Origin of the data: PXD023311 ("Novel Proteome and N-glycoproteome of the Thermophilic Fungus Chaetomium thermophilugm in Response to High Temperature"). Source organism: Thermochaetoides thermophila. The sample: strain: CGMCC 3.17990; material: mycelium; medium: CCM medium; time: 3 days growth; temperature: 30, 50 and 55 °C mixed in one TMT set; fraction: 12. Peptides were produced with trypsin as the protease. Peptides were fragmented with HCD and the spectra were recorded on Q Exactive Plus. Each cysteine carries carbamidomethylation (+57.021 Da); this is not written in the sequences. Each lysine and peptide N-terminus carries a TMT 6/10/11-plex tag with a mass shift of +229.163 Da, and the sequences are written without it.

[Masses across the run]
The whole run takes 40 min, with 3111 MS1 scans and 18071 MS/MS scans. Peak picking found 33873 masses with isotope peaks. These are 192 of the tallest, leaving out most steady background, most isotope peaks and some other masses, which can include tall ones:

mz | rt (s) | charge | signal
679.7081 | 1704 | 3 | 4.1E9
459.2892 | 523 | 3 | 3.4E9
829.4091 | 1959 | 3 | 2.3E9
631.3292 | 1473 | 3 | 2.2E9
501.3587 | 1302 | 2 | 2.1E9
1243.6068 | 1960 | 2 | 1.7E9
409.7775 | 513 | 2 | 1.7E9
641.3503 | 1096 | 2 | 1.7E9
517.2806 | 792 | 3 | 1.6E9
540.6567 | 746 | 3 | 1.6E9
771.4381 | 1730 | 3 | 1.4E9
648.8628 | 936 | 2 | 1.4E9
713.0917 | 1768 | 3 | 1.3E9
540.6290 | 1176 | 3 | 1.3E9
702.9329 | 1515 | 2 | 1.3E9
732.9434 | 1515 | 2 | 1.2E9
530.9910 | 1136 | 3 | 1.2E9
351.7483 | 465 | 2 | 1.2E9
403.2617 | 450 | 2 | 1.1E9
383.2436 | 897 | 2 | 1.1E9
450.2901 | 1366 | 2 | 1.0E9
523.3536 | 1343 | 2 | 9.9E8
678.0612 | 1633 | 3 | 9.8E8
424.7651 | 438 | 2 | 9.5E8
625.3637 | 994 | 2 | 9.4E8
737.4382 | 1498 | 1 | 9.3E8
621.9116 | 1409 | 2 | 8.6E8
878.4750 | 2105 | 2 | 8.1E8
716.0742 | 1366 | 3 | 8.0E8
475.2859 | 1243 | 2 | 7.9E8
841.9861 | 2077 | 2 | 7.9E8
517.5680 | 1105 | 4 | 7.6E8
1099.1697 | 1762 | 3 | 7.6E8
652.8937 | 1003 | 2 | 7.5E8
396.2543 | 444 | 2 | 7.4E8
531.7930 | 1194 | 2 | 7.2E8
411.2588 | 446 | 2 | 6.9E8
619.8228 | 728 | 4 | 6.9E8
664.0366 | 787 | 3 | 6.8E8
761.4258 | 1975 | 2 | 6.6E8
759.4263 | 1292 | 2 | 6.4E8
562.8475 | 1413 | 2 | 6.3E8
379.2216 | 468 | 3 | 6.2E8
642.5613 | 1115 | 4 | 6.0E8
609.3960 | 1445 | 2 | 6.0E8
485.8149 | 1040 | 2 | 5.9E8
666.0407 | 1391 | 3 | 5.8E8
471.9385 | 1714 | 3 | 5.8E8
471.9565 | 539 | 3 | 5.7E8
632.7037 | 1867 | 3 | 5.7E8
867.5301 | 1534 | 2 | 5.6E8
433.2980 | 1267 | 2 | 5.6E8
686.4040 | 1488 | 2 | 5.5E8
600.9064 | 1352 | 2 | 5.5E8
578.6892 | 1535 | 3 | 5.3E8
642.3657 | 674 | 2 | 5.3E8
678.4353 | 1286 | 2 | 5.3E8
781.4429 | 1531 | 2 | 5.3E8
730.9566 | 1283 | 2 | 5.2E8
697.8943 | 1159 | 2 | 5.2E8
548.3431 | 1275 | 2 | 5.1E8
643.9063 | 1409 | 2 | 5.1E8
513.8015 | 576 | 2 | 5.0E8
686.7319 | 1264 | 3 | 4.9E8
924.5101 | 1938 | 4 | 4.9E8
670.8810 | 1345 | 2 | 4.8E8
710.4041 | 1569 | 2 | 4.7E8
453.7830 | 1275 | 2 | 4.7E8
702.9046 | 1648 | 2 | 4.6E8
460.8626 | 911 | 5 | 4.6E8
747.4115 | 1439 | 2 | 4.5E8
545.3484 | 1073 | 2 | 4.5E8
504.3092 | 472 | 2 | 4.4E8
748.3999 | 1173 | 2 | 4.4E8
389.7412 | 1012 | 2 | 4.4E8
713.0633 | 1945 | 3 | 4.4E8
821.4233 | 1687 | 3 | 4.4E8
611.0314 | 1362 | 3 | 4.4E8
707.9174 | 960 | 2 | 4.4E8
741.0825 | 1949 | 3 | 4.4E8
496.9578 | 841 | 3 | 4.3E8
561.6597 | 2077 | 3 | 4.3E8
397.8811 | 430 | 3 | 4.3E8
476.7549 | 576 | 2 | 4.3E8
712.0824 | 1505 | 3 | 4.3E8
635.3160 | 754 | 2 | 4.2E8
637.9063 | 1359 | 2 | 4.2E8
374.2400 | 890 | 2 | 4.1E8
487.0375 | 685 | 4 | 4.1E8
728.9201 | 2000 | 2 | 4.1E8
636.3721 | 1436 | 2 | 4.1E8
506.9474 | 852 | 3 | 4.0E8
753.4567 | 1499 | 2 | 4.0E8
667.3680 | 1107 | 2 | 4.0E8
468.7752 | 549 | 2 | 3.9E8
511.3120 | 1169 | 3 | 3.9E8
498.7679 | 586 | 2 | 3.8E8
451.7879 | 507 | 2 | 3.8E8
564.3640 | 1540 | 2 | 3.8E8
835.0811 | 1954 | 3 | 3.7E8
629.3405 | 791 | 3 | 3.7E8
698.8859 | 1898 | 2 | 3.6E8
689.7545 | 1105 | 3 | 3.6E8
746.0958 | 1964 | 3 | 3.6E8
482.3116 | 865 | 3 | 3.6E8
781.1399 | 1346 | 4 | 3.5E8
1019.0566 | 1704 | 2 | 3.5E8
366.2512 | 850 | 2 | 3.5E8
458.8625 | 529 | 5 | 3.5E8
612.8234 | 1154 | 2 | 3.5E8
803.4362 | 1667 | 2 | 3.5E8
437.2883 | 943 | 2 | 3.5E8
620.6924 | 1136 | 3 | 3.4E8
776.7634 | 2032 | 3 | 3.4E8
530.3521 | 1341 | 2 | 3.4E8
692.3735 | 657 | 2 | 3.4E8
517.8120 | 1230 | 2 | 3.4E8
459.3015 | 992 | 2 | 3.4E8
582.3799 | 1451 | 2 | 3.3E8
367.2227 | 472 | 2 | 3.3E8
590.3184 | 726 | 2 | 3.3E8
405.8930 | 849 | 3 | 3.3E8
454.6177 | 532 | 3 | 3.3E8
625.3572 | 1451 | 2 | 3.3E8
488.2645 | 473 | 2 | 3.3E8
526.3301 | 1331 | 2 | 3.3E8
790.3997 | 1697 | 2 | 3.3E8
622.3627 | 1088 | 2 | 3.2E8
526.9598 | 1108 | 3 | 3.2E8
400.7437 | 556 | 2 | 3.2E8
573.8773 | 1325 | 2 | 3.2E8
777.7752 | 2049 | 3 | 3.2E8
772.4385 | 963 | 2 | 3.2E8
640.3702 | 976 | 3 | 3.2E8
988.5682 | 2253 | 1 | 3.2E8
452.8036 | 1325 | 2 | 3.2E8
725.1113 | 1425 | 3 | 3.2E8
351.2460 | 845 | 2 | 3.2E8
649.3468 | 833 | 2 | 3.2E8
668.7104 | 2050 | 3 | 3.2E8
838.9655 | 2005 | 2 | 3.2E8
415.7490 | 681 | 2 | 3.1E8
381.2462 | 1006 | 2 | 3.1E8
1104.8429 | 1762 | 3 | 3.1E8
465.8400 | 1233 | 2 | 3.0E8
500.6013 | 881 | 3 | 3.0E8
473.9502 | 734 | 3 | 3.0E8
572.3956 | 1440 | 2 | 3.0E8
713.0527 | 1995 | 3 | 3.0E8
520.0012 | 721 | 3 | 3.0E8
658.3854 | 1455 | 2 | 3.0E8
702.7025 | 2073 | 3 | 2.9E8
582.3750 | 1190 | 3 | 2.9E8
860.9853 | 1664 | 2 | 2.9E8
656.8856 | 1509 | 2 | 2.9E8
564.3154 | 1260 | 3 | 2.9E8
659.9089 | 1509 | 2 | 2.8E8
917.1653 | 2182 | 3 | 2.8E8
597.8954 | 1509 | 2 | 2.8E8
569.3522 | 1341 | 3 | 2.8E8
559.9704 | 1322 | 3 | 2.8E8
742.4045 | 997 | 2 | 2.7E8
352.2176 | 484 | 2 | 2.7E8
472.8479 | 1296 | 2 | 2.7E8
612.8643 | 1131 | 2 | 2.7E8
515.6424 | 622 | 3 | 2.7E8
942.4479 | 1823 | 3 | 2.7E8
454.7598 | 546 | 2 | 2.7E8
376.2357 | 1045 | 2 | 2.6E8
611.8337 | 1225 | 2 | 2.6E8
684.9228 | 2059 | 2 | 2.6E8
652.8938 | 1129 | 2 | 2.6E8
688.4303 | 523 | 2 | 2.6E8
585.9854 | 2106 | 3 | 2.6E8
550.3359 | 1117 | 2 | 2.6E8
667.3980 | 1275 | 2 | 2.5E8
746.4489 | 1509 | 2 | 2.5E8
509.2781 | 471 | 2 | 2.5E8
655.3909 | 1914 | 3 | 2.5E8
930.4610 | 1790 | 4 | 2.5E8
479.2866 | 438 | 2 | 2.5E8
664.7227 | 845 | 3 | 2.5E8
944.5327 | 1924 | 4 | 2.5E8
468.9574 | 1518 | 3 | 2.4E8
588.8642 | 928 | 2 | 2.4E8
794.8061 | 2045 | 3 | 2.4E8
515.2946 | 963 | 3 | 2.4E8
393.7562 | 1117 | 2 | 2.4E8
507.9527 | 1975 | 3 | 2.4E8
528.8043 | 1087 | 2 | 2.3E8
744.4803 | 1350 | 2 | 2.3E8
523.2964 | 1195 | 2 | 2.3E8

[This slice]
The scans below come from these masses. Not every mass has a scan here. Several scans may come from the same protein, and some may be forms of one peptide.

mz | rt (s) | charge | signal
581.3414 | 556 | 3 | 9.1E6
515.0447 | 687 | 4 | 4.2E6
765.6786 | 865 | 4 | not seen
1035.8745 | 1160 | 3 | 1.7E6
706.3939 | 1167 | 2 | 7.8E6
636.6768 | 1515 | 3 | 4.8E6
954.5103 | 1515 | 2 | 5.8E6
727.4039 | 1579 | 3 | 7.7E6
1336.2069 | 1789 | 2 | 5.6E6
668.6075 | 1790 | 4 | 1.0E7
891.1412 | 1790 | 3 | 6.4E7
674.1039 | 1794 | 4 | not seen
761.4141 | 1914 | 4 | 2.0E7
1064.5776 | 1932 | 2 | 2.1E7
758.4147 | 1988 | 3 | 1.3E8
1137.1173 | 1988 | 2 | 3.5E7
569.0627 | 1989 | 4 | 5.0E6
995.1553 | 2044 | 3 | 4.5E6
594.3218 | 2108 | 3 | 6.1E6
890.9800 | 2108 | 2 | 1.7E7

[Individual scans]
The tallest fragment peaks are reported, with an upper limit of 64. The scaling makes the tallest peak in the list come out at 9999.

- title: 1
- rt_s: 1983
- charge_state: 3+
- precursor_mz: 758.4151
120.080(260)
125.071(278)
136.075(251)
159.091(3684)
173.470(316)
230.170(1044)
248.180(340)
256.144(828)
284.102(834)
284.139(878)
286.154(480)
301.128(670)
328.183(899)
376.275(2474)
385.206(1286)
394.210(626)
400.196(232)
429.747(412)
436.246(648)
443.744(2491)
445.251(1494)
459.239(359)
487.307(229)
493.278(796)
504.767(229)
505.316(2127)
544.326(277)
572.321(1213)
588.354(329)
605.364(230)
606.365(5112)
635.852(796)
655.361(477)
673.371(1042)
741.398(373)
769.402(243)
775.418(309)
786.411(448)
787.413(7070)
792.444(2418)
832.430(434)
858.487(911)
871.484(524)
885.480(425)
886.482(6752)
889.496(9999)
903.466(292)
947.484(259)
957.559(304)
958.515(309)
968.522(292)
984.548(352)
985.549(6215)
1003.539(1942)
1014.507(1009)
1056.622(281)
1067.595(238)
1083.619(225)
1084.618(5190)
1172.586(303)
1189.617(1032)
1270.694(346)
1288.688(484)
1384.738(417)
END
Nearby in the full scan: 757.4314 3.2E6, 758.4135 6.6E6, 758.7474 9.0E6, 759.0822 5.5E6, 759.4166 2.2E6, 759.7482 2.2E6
Matches:
1. DNLTNVVVWNPWTEK 0.99
Peak annotations: y1 at 376.28 | y2 at 505.32 | y3 at 606.37 | y4 at 792.44 | y5 at 889.50 | y5²⁺ at 445.25 | y6 at 1003.54 | y7 at 1189.62 | y8 at 1288.69 | b2 at 459.24 | b3 at 572.32 | b4 at 673.37 | b5 at 787.41 | b6 at 886.48 | b7 at 985.55 | b8 at 1084.62 | b9 at 1270.69 | b10 at 1384.74 | y2-H2O at 487.31 | y3-H2O at 588.35 | y4-NH3 at 775.42 | y5-H2O at 871.48 | y5-H2O²⁺ at 436.25 | y7-NH3 at 1172.59 | b4-H2O at 655.36 | b5-H2O at 769.40 | b7-NH3 at 968.52 | b8-NH3 at 1067.60 | a3 at 544.33 | a6 at 858.49 | a7 at 957.56 | a8 at 1056.62 | int(PW-CO) at 256.14 | int(PW) at 284.14 | int(VW) at 286.15 | int(WN) at 301.13 | int(VWN) at 400.20 | Imm-W at 159.09 | whole tag at 230.17

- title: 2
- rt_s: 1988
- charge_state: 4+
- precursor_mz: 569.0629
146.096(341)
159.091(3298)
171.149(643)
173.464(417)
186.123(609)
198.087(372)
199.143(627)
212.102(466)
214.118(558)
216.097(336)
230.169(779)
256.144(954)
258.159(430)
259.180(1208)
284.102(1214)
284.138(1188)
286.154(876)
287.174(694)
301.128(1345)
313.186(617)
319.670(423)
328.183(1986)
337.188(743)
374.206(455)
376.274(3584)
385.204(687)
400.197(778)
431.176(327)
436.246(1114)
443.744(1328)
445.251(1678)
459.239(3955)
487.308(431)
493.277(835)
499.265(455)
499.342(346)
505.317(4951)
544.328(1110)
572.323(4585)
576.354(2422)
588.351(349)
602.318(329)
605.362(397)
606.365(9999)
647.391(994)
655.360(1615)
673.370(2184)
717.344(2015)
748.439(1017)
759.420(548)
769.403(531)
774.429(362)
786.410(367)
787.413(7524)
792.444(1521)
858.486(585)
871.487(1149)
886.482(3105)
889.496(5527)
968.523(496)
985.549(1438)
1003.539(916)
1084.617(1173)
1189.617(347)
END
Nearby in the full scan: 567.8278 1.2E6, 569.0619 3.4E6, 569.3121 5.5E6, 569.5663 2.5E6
The same neutral mass as scan 1, in a different charge state and at about the same time. The peaks in common include scan 1's y1, y2, y3, y4, y5, y5²⁺, y6 and y7.
Matches:
1. DNLTNVVVWNPWTEK 0.99
Peak annotations: y1 at 376.27 | y2 at 505.32 | y3 at 606.37 | y4 at 792.44 | y5 at 889.50 | y5²⁺ at 445.25 | y6 at 1003.54 | y7 at 1189.62 | b2 at 459.24 | b3 at 572.32 | b4 at 673.37 | b5 at 787.41 | b6 at 886.48 | b7 at 985.55 | b8 at 1084.62 | y2-H2O at 487.31 | y3-H2O at 588.35 | y4-H2O at 774.43 | y5-H2O at 871.49 | y5-H2O²⁺ at 436.25 | b4-H2O at 655.36 | b5-H2O at 769.40 | b7-NH3 at 968.52 | a3 at 544.33 | a5 at 759.42 | a6 at 858.49 | int(VV-CO) at 171.15 | int(NV-CO) at 186.12 | int(TN-H2O) at 198.09 | int(VV) at 199.14 | int(NP) at 212.10 | int(NV) at 214.12 | int(TN) at 216.10 | int(PW-CO) at 256.14 | int(VW-CO) at 258.16 | int(PW) at 284.14 | int(VW) at 286.15 | int(WN) at 301.13 | int(NVV) at 313.19 | int(VWN) at 400.20 | int(VVWN) at 499.27 | Imm-W at 159.09 | whole tag at 230.17

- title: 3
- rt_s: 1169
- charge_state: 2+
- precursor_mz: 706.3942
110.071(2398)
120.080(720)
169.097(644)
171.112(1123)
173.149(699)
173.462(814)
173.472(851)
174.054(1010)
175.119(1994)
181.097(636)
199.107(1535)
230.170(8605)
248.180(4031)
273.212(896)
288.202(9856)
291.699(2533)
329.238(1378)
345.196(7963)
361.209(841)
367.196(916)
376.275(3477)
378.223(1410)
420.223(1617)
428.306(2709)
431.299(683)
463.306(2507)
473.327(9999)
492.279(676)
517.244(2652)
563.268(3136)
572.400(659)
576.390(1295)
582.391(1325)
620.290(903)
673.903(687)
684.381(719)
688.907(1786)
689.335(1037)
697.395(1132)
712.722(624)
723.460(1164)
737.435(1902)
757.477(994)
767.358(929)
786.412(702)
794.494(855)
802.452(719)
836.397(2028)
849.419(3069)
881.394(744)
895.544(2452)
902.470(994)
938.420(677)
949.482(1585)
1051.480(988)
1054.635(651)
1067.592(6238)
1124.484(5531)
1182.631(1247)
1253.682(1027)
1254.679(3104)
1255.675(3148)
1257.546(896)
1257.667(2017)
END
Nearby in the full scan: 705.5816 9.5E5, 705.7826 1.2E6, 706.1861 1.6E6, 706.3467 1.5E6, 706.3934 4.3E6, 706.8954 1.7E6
Matches:
1. N(+0.98)GDTAFISK 0.99
Peak annotations: y1 at 376.28 | y2 at 463.31 | y3 at 576.39 | y4 at 723.46 | y5 at 794.49 | y6 at 895.54 | y8 at 1067.59 | b1 at 345.20 | b3 at 517.24 | b5 at 689.34 | b6 at 836.40 | b7 at 949.48 | precursor-H2O²⁺ at 697.40 | Imm-F at 120.08 | whole tag at 230.17

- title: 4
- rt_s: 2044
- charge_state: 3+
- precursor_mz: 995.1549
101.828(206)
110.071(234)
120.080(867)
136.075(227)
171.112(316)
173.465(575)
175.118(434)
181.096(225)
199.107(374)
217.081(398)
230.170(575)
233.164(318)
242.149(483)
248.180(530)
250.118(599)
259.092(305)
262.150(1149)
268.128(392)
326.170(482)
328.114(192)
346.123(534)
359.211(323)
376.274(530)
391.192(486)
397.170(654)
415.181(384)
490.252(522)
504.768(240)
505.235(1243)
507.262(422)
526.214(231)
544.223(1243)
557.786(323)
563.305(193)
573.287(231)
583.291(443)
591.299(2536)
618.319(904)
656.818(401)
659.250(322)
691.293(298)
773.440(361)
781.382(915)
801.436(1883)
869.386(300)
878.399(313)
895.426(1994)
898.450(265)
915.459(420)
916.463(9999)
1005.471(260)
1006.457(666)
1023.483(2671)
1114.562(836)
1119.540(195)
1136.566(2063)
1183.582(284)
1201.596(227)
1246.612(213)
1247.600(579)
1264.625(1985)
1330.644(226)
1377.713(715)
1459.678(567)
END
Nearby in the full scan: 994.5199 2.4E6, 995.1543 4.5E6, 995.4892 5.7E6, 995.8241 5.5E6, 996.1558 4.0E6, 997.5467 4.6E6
Matches:
1. EMTPLDPTSEEFIQLQNYLNESR 0.99
Peak annotations: y1 at 175.12 | y2 at 262.15 | y3 at 391.19 | y4 at 505.24 | y5 at 618.32 | y6 at 781.38 | y7 at 895.43 | y8 at 1023.48 | y9 at 1136.57 | y10 at 1264.63 | y11 at 1377.71 | y21²⁺ at 1247.60 | b1 at 359.21 | b2 at 490.25 | b3 at 591.30 | b5 at 801.44 | b6 at 916.46 | b8 at 1114.56 | b9 at 1201.60 | b10 at 1330.64 | b11 at 1459.68 | y7-NH3 at 878.40 | y8-H2O at 1005.47 | y8-NH3 at 1006.46 | y9-NH3 at 1119.54 | y10-H2O at 1246.61 | b3-H2O at 573.29 | b6-H2O at 898.45 | b9-H2O at 1183.58 | a3 at 563.31 | a5 at 773.44 | int(TP-CO) at 171.11 | int(TP-H2O) at 181.10 | int(TP) at 199.11 | int(SE) at 217.08 | int(IQ) at 242.15 | int(EE) at 259.09 | int(PLD) at 326.17 | int(SEE-H2O) at 328.11 | int(SEE) at 346.12 | int(PTSE) at 415.18 | int(PTSEE) at 544.22 | int(PTSEEF) at 691.29 | Imm-F at 120.08 | Imm-Y at 136.08 | whole tag at 230.17

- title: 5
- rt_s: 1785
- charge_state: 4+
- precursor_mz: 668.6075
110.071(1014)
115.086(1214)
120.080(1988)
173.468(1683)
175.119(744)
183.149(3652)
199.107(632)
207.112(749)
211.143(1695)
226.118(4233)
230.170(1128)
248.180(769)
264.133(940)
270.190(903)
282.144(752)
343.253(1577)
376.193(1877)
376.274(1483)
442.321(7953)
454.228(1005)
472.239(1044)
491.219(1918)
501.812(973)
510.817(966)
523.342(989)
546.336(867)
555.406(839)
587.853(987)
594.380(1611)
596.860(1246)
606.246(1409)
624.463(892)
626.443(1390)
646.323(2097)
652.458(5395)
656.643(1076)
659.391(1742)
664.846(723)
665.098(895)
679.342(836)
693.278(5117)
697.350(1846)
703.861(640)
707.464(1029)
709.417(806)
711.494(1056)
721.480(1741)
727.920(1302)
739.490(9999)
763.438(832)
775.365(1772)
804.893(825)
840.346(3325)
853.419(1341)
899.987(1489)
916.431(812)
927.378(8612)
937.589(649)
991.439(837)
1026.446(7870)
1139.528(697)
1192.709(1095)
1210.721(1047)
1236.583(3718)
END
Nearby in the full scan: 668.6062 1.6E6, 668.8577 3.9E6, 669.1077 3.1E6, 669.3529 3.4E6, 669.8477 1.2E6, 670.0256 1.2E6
Matches:
1. LVPLSPTTATPQPIVSFSDDNSR 0.99
Peak annotations: y1 at 175.12 | y3 at 376.19 | y4 at 491.22 | y5 at 606.25 | y6 at 693.28 | y7 at 840.35 | y8 at 927.38 | y9 at 1026.45 | y10 at 1139.53 | y11 at 1236.58 | b1 at 343.25 | b2 at 442.32 | b4 at 652.46 | b5 at 739.49 | b7 at 937.59 | b10 at 1210.72 | b5-H2O at 721.48 | b10-H2O at 1192.71 | a4 at 624.46 | a5 at 711.49 | int(PL-CO) at 183.15 | int(PT) at 199.11 | int(PL) at 211.14 | int(PQ) at 226.12 | int(PTTAT) at 472.24 | Imm-F at 120.08 | whole tag at 230.17

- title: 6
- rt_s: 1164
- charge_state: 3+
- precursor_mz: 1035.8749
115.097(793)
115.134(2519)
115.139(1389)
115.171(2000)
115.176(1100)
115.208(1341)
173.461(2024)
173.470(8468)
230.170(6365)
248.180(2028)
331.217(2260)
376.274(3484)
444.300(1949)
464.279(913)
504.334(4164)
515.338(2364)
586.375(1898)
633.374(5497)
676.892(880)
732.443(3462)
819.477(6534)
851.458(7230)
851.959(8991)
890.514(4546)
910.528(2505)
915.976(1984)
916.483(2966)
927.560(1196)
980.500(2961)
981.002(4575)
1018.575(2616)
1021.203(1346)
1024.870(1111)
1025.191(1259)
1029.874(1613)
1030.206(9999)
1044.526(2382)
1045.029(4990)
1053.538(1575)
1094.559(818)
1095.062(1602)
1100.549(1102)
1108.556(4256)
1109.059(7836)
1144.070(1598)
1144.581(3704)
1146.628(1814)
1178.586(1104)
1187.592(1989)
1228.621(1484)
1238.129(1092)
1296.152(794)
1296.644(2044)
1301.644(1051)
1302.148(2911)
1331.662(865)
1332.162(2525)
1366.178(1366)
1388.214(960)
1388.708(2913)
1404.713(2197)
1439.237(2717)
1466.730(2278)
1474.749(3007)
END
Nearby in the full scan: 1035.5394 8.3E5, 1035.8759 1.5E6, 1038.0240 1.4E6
Matches: unidentified

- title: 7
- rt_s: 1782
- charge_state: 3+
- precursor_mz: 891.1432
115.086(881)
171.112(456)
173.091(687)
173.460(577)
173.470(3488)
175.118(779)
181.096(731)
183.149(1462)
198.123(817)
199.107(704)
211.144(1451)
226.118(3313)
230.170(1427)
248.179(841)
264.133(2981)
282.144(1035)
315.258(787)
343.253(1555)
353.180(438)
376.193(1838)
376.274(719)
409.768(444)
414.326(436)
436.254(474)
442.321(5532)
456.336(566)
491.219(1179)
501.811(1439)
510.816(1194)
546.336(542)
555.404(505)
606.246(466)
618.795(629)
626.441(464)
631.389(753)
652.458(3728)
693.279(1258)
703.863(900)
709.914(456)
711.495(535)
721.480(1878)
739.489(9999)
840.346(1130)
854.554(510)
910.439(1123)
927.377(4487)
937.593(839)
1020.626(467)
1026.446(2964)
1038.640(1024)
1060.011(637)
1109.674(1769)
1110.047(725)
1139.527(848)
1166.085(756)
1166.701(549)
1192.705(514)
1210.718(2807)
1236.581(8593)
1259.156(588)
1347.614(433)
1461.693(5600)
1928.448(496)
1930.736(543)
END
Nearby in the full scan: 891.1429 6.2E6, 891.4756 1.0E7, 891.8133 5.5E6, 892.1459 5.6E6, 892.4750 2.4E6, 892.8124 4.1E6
Same neutral mass as scan 5, at another charge and at about the same time. Shared peaks include scan 5's y4, y5, y6, y7, y8, y9, y10 and y11.
Matches:
1. LVPLSPTTATPQPIVSFSDDNSR 0.99
Peak annotations: y1 at 175.12 | y3 at 376.19 | y4 at 491.22 | y5 at 606.25 | y6 at 693.28 | y7 at 840.35 | y8 at 927.38 | y9 at 1026.45 | y10 at 1139.53 | y11 at 1236.58 | y11²⁺ at 618.80 | y13 at 1461.69 | b1 at 343.25 | b2 at 442.32 | b4 at 652.46 | b5 at 739.49 | b7 at 937.59 | b8 at 1038.64 | b9 at 1109.67 | b10 at 1210.72 | y12-NH3 at 1347.61 | b5-H2O at 721.48 | b8-H2O at 1020.63 | b10-H2O at 1192.71 | a1 at 315.26 | a2 at 414.33 | a5 at 711.50 | int(PT-CO) at 171.11 | int(TA) at 173.09 | int(PT-H2O) at 181.10 | int(PL-CO) at 183.15 | int(PQ-CO) at 198.12 | int(PT) at 199.11 | int(PL) at 211.14 | int(PQ) at 226.12 | int(PQPI) at 436.25 | whole tag at 230.17

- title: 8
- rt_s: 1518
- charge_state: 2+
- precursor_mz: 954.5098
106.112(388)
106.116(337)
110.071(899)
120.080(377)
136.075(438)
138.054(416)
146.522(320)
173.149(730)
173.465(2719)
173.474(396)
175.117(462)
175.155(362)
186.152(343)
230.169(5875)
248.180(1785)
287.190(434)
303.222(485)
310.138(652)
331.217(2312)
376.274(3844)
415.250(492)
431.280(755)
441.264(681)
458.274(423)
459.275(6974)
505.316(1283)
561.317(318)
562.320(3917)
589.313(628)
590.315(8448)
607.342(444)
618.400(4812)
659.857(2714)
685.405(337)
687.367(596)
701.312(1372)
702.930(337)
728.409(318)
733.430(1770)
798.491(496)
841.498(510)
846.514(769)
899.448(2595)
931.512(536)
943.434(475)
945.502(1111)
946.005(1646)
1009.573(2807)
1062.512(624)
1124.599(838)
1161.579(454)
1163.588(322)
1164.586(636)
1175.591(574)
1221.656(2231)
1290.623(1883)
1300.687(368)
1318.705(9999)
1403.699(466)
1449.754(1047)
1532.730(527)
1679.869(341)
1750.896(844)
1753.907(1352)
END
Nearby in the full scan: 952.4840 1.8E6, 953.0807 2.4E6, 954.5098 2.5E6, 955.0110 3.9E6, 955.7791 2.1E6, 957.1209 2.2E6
Matches:
1. TQMPPDYIDLEK 0.99
Peak annotations: y1 at 376.27 | y2 at 505.32 | y3 at 618.40 | y4 at 733.43 | y5 at 846.51 | y6 at 1009.57 | y7 at 1124.60 | y8 at 1221.66 | y9 at 1318.71 | y9²⁺ at 659.86 | y10 at 1449.75 | b1 at 331.22 | b2 at 459.28 | b3 at 590.32 | b4 at 687.37 | b6 at 899.45 | b7 at 1062.51 | b8 at 1175.59 | b9 at 1290.62 | b10 at 1403.70 | b11 at 1532.73 | y9-H2O at 1300.69 | b2-H2O at 441.26 | a1 at 303.22 | a2 at 431.28 | a3 at 562.32 | precursor-H2O²⁺ at 945.50 | precursor-NH3²⁺ at 946.01 | int(PPD) at 310.14 | int(PPDYID) at 701.31 | Imm-Y at 136.08 | whole tag at 230.17

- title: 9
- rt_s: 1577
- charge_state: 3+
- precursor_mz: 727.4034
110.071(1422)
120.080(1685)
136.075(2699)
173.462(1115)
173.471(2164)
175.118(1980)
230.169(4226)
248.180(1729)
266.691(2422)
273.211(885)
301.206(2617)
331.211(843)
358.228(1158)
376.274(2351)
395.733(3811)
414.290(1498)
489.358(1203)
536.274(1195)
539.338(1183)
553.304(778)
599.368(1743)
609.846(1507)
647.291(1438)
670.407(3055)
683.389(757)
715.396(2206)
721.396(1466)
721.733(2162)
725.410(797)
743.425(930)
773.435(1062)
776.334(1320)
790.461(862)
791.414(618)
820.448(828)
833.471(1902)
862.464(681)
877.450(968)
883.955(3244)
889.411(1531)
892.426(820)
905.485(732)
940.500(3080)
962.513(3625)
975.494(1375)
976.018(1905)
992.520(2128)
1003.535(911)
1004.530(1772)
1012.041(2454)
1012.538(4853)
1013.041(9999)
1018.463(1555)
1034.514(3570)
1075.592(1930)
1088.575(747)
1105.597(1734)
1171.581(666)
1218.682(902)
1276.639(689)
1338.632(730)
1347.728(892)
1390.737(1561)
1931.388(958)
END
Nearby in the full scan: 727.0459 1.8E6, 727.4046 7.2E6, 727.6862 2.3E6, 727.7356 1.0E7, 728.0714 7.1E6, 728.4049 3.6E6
Matches:
1. AIGQAYEILSDEEKR 0.99
Peak annotations: y1 at 175.12 | y2²⁺ at 266.69 | y3²⁺ at 331.21 | y4 at 790.46 | y4²⁺ at 395.73 | y5 at 905.49 | y6 at 992.52 | y7 at 1105.60 | y7²⁺ at 553.30 | y8 at 1218.68 | y8²⁺ at 609.85 | y9 at 1347.73 | y11²⁺ at 791.41 | y13²⁺ at 883.96 | y14²⁺ at 940.50 | b1 at 301.21 | b2 at 414.29 | b4 at 599.37 | b5 at 670.41 | b6 at 833.47 | b7 at 962.51 | b8 at 1075.59 | b11 at 1390.74 | b14²⁺ at 1003.54 | y4-NH3 at 773.44 | y6-NH3 at 975.49 | y7-NH3 at 1088.58 | a1 at 273.21 | precursor-H2O³⁺ at 721.40 | precursor-NH3³⁺ at 721.73 | Imm-Y at 136.08 | whole tag at 230.17

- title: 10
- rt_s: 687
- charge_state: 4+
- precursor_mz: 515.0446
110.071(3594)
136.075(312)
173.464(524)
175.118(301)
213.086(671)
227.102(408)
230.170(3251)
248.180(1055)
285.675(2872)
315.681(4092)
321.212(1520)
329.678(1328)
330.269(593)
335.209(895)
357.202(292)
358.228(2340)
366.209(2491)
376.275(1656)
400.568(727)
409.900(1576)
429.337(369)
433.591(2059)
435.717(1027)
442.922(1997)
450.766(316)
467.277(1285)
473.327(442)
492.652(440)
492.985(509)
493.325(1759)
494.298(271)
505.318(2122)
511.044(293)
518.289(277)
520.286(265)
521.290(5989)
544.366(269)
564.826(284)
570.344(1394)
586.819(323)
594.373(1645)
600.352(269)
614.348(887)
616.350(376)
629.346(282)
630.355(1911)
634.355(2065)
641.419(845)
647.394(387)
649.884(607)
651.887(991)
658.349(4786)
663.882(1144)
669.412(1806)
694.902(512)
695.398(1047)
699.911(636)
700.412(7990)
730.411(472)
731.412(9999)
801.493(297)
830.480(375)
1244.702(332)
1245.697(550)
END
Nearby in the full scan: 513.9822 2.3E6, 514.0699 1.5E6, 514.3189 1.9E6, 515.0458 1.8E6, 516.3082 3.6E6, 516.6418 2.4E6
Matches:
1. QYHPDKVPEEK 0.99
Peak annotations: y1 at 376.28 | y2 at 505.32 | y3 at 634.36 | y4 at 731.41 | y4²⁺ at 366.21 | y5 at 830.48 | y6²⁺ at 594.37 | y7²⁺ at 651.89 | y8²⁺ at 700.41 | y8³⁺ at 467.28 | b1 at 358.23 | b2 at 521.29 | b3 at 658.35 | b3²⁺ at 329.68 | b5²⁺ at 435.72 | b6²⁺ at 614.35 | b6³⁺ at 409.90 | b7²⁺ at 663.88 | b7³⁺ at 442.92 | b9³⁺ at 518.29 | y3-H2O at 616.35 | y4-H2O²⁺ at 357.20 | a3 at 630.36 | int(PD) at 213.09 | int(PE) at 227.10 | int(PDK) at 570.34 | int(PDKV) at 669.41 | Imm-H at 110.07 | Imm-Y at 136.08 | whole tag at 230.17

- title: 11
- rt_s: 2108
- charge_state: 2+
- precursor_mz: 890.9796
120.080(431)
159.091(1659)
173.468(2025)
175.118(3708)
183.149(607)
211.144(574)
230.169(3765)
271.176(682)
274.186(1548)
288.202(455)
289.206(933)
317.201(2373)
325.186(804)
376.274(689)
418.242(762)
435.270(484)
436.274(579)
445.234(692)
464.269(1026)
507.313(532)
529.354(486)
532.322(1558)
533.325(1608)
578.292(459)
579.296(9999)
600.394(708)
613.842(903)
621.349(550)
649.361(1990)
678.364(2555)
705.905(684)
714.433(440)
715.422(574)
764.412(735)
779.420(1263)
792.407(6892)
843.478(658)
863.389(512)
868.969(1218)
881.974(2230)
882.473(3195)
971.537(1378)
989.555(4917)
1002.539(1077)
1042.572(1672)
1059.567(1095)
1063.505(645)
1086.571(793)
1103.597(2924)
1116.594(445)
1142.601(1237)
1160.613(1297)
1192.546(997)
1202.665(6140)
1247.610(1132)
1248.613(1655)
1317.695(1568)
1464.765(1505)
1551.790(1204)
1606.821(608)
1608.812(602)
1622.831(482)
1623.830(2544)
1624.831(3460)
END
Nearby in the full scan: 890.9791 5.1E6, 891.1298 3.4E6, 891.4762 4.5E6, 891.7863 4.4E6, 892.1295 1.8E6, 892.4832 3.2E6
Matches:
1. SFDVNPLGTWFLR 0.99
Peak annotations: y1 at 175.12 | y2 at 288.20 | y3 at 435.27 | y4 at 621.35 | y6 at 779.42 | y8 at 989.56 | y9 at 1103.60 | y10 at 1202.67 | y11 at 1317.70 | y12 at 1464.77 | b1 at 317.20 | b2 at 464.27 | b3 at 579.30 | b4 at 678.36 | b5 at 792.41 | b7 at 1002.54 | b8 at 1059.57 | b9 at 1160.61 | y2-NH3 at 271.18 | y3-NH3 at 418.24 | y8-H2O at 971.54 | y9-NH3 at 1086.57 | b9-H2O at 1142.60 | a1 at 289.21 | a2 at 436.27 | a5 at 764.41 | precursor-H2O²⁺ at 881.97 | precursor-NH3²⁺ at 882.47 | int(PL-CO) at 183.15 | int(PL) at 211.14 | int(NPL) at 325.19 | Imm-F at 120.08 | Imm-W at 159.09 | whole tag at 230.17

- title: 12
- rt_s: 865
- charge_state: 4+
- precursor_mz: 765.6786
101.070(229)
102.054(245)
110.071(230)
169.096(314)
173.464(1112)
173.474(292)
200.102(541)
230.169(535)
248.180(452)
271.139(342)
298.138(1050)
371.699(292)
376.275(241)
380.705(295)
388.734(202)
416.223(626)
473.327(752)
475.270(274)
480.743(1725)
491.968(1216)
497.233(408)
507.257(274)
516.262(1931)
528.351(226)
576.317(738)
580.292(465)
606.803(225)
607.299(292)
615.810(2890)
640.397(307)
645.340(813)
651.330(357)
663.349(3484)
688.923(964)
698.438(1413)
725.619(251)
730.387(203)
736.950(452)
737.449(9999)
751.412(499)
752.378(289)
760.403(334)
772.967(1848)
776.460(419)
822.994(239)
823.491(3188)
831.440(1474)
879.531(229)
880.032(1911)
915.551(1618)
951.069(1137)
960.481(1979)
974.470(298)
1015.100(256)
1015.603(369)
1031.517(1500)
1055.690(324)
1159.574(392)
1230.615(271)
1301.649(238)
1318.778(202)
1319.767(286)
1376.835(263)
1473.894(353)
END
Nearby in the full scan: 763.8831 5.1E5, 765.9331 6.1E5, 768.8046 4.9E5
Matches:
1. SSATSPAEAQAALTAPPSHKPQPK 0.99
Peak annotations: y1 at 376.28 | y2 at 473.33 | y4 at 698.44 | y5 at 1055.69 | y5²⁺ at 528.35 | y7²⁺ at 640.40 | y8 at 1376.84 | y8²⁺ at 688.92 | y9 at 1473.89 | y9²⁺ at 737.45 | y9³⁺ at 491.97 | y10²⁺ at 772.97 | y11²⁺ at 823.49 | y12²⁺ at 880.03 | y13²⁺ at 915.55 | y14²⁺ at 951.07 | y15²⁺ at 1015.10 | b3 at 475.27 | b4 at 576.32 | b5 at 663.35 | b6 at 760.40 | b7 at 831.44 | b8 at 960.48 | b9 at 1031.52 | b10 at 1159.57 | b11 at 1230.62 | b12 at 1301.65 | b5-H2O at 645.34 | int(PA) at 169.10 | int(AQ) at 200.10 | int(AQA) at 271.14 | int(PAE) at 298.14 | int(PAEAQ) at 497.23 | int(PPSHK) at 776.46 | Imm-Q at 101.07 | Imm-E at 102.05 | Imm-H at 110.07 | whole tag at 230.17 | y15²⁺ M+1 at 1015.60

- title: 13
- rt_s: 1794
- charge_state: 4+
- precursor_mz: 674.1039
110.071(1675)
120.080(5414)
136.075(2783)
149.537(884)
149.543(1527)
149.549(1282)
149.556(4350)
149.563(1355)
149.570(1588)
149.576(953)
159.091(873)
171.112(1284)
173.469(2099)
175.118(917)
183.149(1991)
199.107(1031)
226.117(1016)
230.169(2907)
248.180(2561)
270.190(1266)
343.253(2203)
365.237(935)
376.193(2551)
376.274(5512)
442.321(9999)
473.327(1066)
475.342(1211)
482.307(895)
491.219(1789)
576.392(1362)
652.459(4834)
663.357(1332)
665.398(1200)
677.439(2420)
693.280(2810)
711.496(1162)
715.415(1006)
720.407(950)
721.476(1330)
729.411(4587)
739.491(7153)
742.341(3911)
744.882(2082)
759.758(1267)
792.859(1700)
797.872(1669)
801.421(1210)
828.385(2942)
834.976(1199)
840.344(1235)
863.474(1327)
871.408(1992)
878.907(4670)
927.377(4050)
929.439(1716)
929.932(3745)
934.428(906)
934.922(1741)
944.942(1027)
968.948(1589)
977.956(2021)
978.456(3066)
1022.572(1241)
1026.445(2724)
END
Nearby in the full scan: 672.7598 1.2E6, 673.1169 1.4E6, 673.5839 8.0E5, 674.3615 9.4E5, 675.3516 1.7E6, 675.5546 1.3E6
Matches: none found

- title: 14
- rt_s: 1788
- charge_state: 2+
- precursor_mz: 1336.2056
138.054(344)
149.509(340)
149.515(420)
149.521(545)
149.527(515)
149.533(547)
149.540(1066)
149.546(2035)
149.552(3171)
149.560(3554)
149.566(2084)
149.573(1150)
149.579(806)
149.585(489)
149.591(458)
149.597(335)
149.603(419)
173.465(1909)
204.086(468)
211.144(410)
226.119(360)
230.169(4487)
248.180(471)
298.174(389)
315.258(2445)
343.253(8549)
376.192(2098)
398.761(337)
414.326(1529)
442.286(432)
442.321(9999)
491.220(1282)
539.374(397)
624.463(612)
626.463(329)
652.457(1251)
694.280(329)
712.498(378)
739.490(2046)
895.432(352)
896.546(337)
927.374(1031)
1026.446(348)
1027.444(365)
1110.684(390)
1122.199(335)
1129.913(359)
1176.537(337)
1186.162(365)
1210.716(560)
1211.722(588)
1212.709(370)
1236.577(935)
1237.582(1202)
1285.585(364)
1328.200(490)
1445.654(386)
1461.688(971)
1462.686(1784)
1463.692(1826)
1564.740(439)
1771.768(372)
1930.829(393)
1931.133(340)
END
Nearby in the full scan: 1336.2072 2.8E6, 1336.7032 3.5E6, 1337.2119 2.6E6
The same neutral mass as scan 5, at another charge and at about the same time. Recurring here: scan 5's b4, b5, b10, y3, y4, y8, y9 and y11.
Matches:
1. LVPLSPTTATPQPIVSFSDDNSR 0.99
Peak annotations: y3 at 376.19 | y4 at 491.22 | y8 at 927.37 | y9 at 1026.45 | y11 at 1236.58 | y13 at 1461.69 | b1 at 343.25 | b2 at 442.32 | b3 at 539.37 | b4 at 652.46 | b5 at 739.49 | b10 at 1210.72 | a1 at 315.26 | a2 at 414.33 | a4 at 624.46 | int(PL) at 211.14 | int(PQ) at 226.12 | int(PLS) at 298.17 | whole tag at 230.17 | y9 M+1 at 1027.44 | b10 M+1 at 1211.72 | y11 M+1 at 1237.58

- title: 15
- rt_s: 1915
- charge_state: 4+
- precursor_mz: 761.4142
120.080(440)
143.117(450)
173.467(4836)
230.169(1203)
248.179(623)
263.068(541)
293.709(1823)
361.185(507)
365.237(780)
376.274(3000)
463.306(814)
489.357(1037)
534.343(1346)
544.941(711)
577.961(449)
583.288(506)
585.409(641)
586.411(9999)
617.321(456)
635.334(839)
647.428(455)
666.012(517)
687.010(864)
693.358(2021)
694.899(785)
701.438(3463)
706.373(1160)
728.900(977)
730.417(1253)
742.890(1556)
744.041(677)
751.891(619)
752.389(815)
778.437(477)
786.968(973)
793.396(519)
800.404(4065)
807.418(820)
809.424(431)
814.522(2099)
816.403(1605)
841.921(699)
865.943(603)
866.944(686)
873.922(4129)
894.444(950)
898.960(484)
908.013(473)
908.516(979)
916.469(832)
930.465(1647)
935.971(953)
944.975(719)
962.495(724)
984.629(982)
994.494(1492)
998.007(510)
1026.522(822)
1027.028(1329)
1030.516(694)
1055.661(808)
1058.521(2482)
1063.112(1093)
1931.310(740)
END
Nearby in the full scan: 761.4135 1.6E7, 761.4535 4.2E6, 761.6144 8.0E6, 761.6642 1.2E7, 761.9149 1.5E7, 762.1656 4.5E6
Matches: no reliable match

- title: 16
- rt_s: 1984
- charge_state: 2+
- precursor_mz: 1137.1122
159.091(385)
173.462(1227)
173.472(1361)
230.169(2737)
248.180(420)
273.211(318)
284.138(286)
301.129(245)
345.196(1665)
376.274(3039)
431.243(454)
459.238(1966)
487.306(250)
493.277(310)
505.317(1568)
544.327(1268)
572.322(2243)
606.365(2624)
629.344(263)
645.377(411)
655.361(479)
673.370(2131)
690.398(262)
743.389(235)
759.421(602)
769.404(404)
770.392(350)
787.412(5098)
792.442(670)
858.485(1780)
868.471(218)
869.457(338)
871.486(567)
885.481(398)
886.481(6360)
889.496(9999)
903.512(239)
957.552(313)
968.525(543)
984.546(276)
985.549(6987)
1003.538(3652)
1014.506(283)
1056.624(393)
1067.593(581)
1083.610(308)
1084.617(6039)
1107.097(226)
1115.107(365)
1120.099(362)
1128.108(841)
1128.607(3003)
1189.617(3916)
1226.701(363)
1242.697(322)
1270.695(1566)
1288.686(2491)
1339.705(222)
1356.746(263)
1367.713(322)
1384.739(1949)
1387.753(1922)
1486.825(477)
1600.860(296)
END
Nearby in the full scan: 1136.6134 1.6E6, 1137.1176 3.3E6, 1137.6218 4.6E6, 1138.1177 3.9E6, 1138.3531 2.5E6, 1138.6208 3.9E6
Same neutral mass as scan 2, at another charge and at about the same time. Shared peaks include scan 2's b8, y1, y2, y3, y4, y5, y6 and y7.
Matches:
1. DNLTNVVVWNPWTEK 0.99
Peak annotations: y1 at 376.27 | y2 at 505.32 | y3 at 606.37 | y4 at 792.44 | y5 at 889.50 | y6 at 1003.54 | y7 at 1189.62 | y8 at 1288.69 | y9 at 1387.75 | y10 at 1486.83 | y11 at 1600.86 | b1 at 345.20 | b2 at 459.24 | b3 at 572.32 | b4 at 673.37 | b5 at 787.41 | b6 at 886.48 | b7 at 985.55 | b8 at 1084.62 | b9 at 1270.70 | b10 at 1384.74 | y2-H2O at 487.31 | y5-H2O at 871.49 | b4-H2O at 655.36 | b5-H2O at 769.40 | b5-NH3 at 770.39 | b6-H2O at 868.47 | b6-NH3 at 869.46 | b7-NH3 at 968.53 | b8-NH3 at 1067.59 | b10-NH3 at 1367.71 | a2 at 431.24 | a3 at 544.33 | a4 at 645.38 | a5 at 759.42 | a6 at 858.49 | a7 at 957.55 | a8 at 1056.62 | a9 at 1242.70 | a10 at 1356.75 | precursor-H2O²⁺ at 1128.11 | precursor-NH3²⁺ at 1128.61 | int(PW) at 284.14 | int(WN) at 301.13 | Imm-W at 159.09 | whole tag at 230.17

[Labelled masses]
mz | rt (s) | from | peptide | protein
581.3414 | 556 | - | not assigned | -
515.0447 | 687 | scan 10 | QYHPDKVPEEK | Uncharacterized protein (G0S6V3)
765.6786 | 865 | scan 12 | SSATSPAEAQAALTAPPSHKPQPK | Putative golgi vesicle protein (G0S5H3)
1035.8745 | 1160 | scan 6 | not assigned | -
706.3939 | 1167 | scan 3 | N(+0.98)GDTAFISK | Putative oxysterol-binding protein (G0S1U9)
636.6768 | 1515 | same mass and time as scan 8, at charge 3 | TQMPPDYIDLEK | Putative golgi vesicle protein (G0S5H3)
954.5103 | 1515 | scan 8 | TQMPPDYIDLEK | Putative golgi vesicle protein (G0S5H3)
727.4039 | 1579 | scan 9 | AIGQAYEILSDEEKR | Uncharacterized protein (G0S6V3)
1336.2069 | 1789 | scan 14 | LVPLSPTTATPQPIVSFSDDNSR | Glucose-6-phosphate 1-epimerase (G0SCY8)
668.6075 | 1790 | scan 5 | LVPLSPTTATPQPIVSFSDDNSR | Glucose-6-phosphate 1-epimerase (G0SCY8)
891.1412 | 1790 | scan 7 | LVPLSPTTATPQPIVSFSDDNSR | Glucose-6-phosphate 1-epimerase (G0SCY8)
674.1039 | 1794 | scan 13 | not assigned | -
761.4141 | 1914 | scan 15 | not assigned | -
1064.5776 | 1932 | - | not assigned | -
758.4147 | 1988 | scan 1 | DNLTNVVVWNPWTEK | Glucose-6-phosphate 1-epimerase (G0SCY8)
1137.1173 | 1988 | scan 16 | DNLTNVVVWNPWTEK | Glucose-6-phosphate 1-epimerase (G0SCY8)
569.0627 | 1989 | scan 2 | DNLTNVVVWNPWTEK | Glucose-6-phosphate 1-epimerase (G0SCY8)
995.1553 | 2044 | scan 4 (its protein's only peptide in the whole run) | EMTPLDPTSEEFIQLQNYLNESR | Poly [ADP-ribose] polymerase (G0SD40) (rests on one peptide)
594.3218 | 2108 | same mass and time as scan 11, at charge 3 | SFDVNPLGTWFLR | Putative oxysterol-binding protein (G0S1U9)
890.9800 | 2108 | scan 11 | SFDVNPLGTWFLR | Putative oxysterol-binding protein (G0S1U9)

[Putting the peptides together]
- Scans 1, 2, 5, 7, 14 and 16: 2 peptides of Glucose-6-phosphate 1-epimerase (CTHT_0058850, G0SCY8, Chaetomium thermophilum). These scans cover residues 10-32 and 260-274 of its 335 residues.
- Scans 3 and 11: 2 peptides of Putative oxysterol-binding protein (CTHT_0014900, G0S1U9, Chaetomium thermophilum). These scans cover residues 121-129 and 980-992 of its 1244 residues.
- Scans 8 and 12: 2 peptides of Putative golgi vesicle protein (CTHT_0032960, G0S5H3, Chaetomium thermophilum). These scans cover residues 40-51 and 100-123 of its 321 residues.
- Scans 9 and 10: 2 peptides of Uncharacterized protein (CTHT_0026990, G0S6V3, Chaetomium thermophilum). These scans cover residues 34-44 and 54-68 of its 422 residues.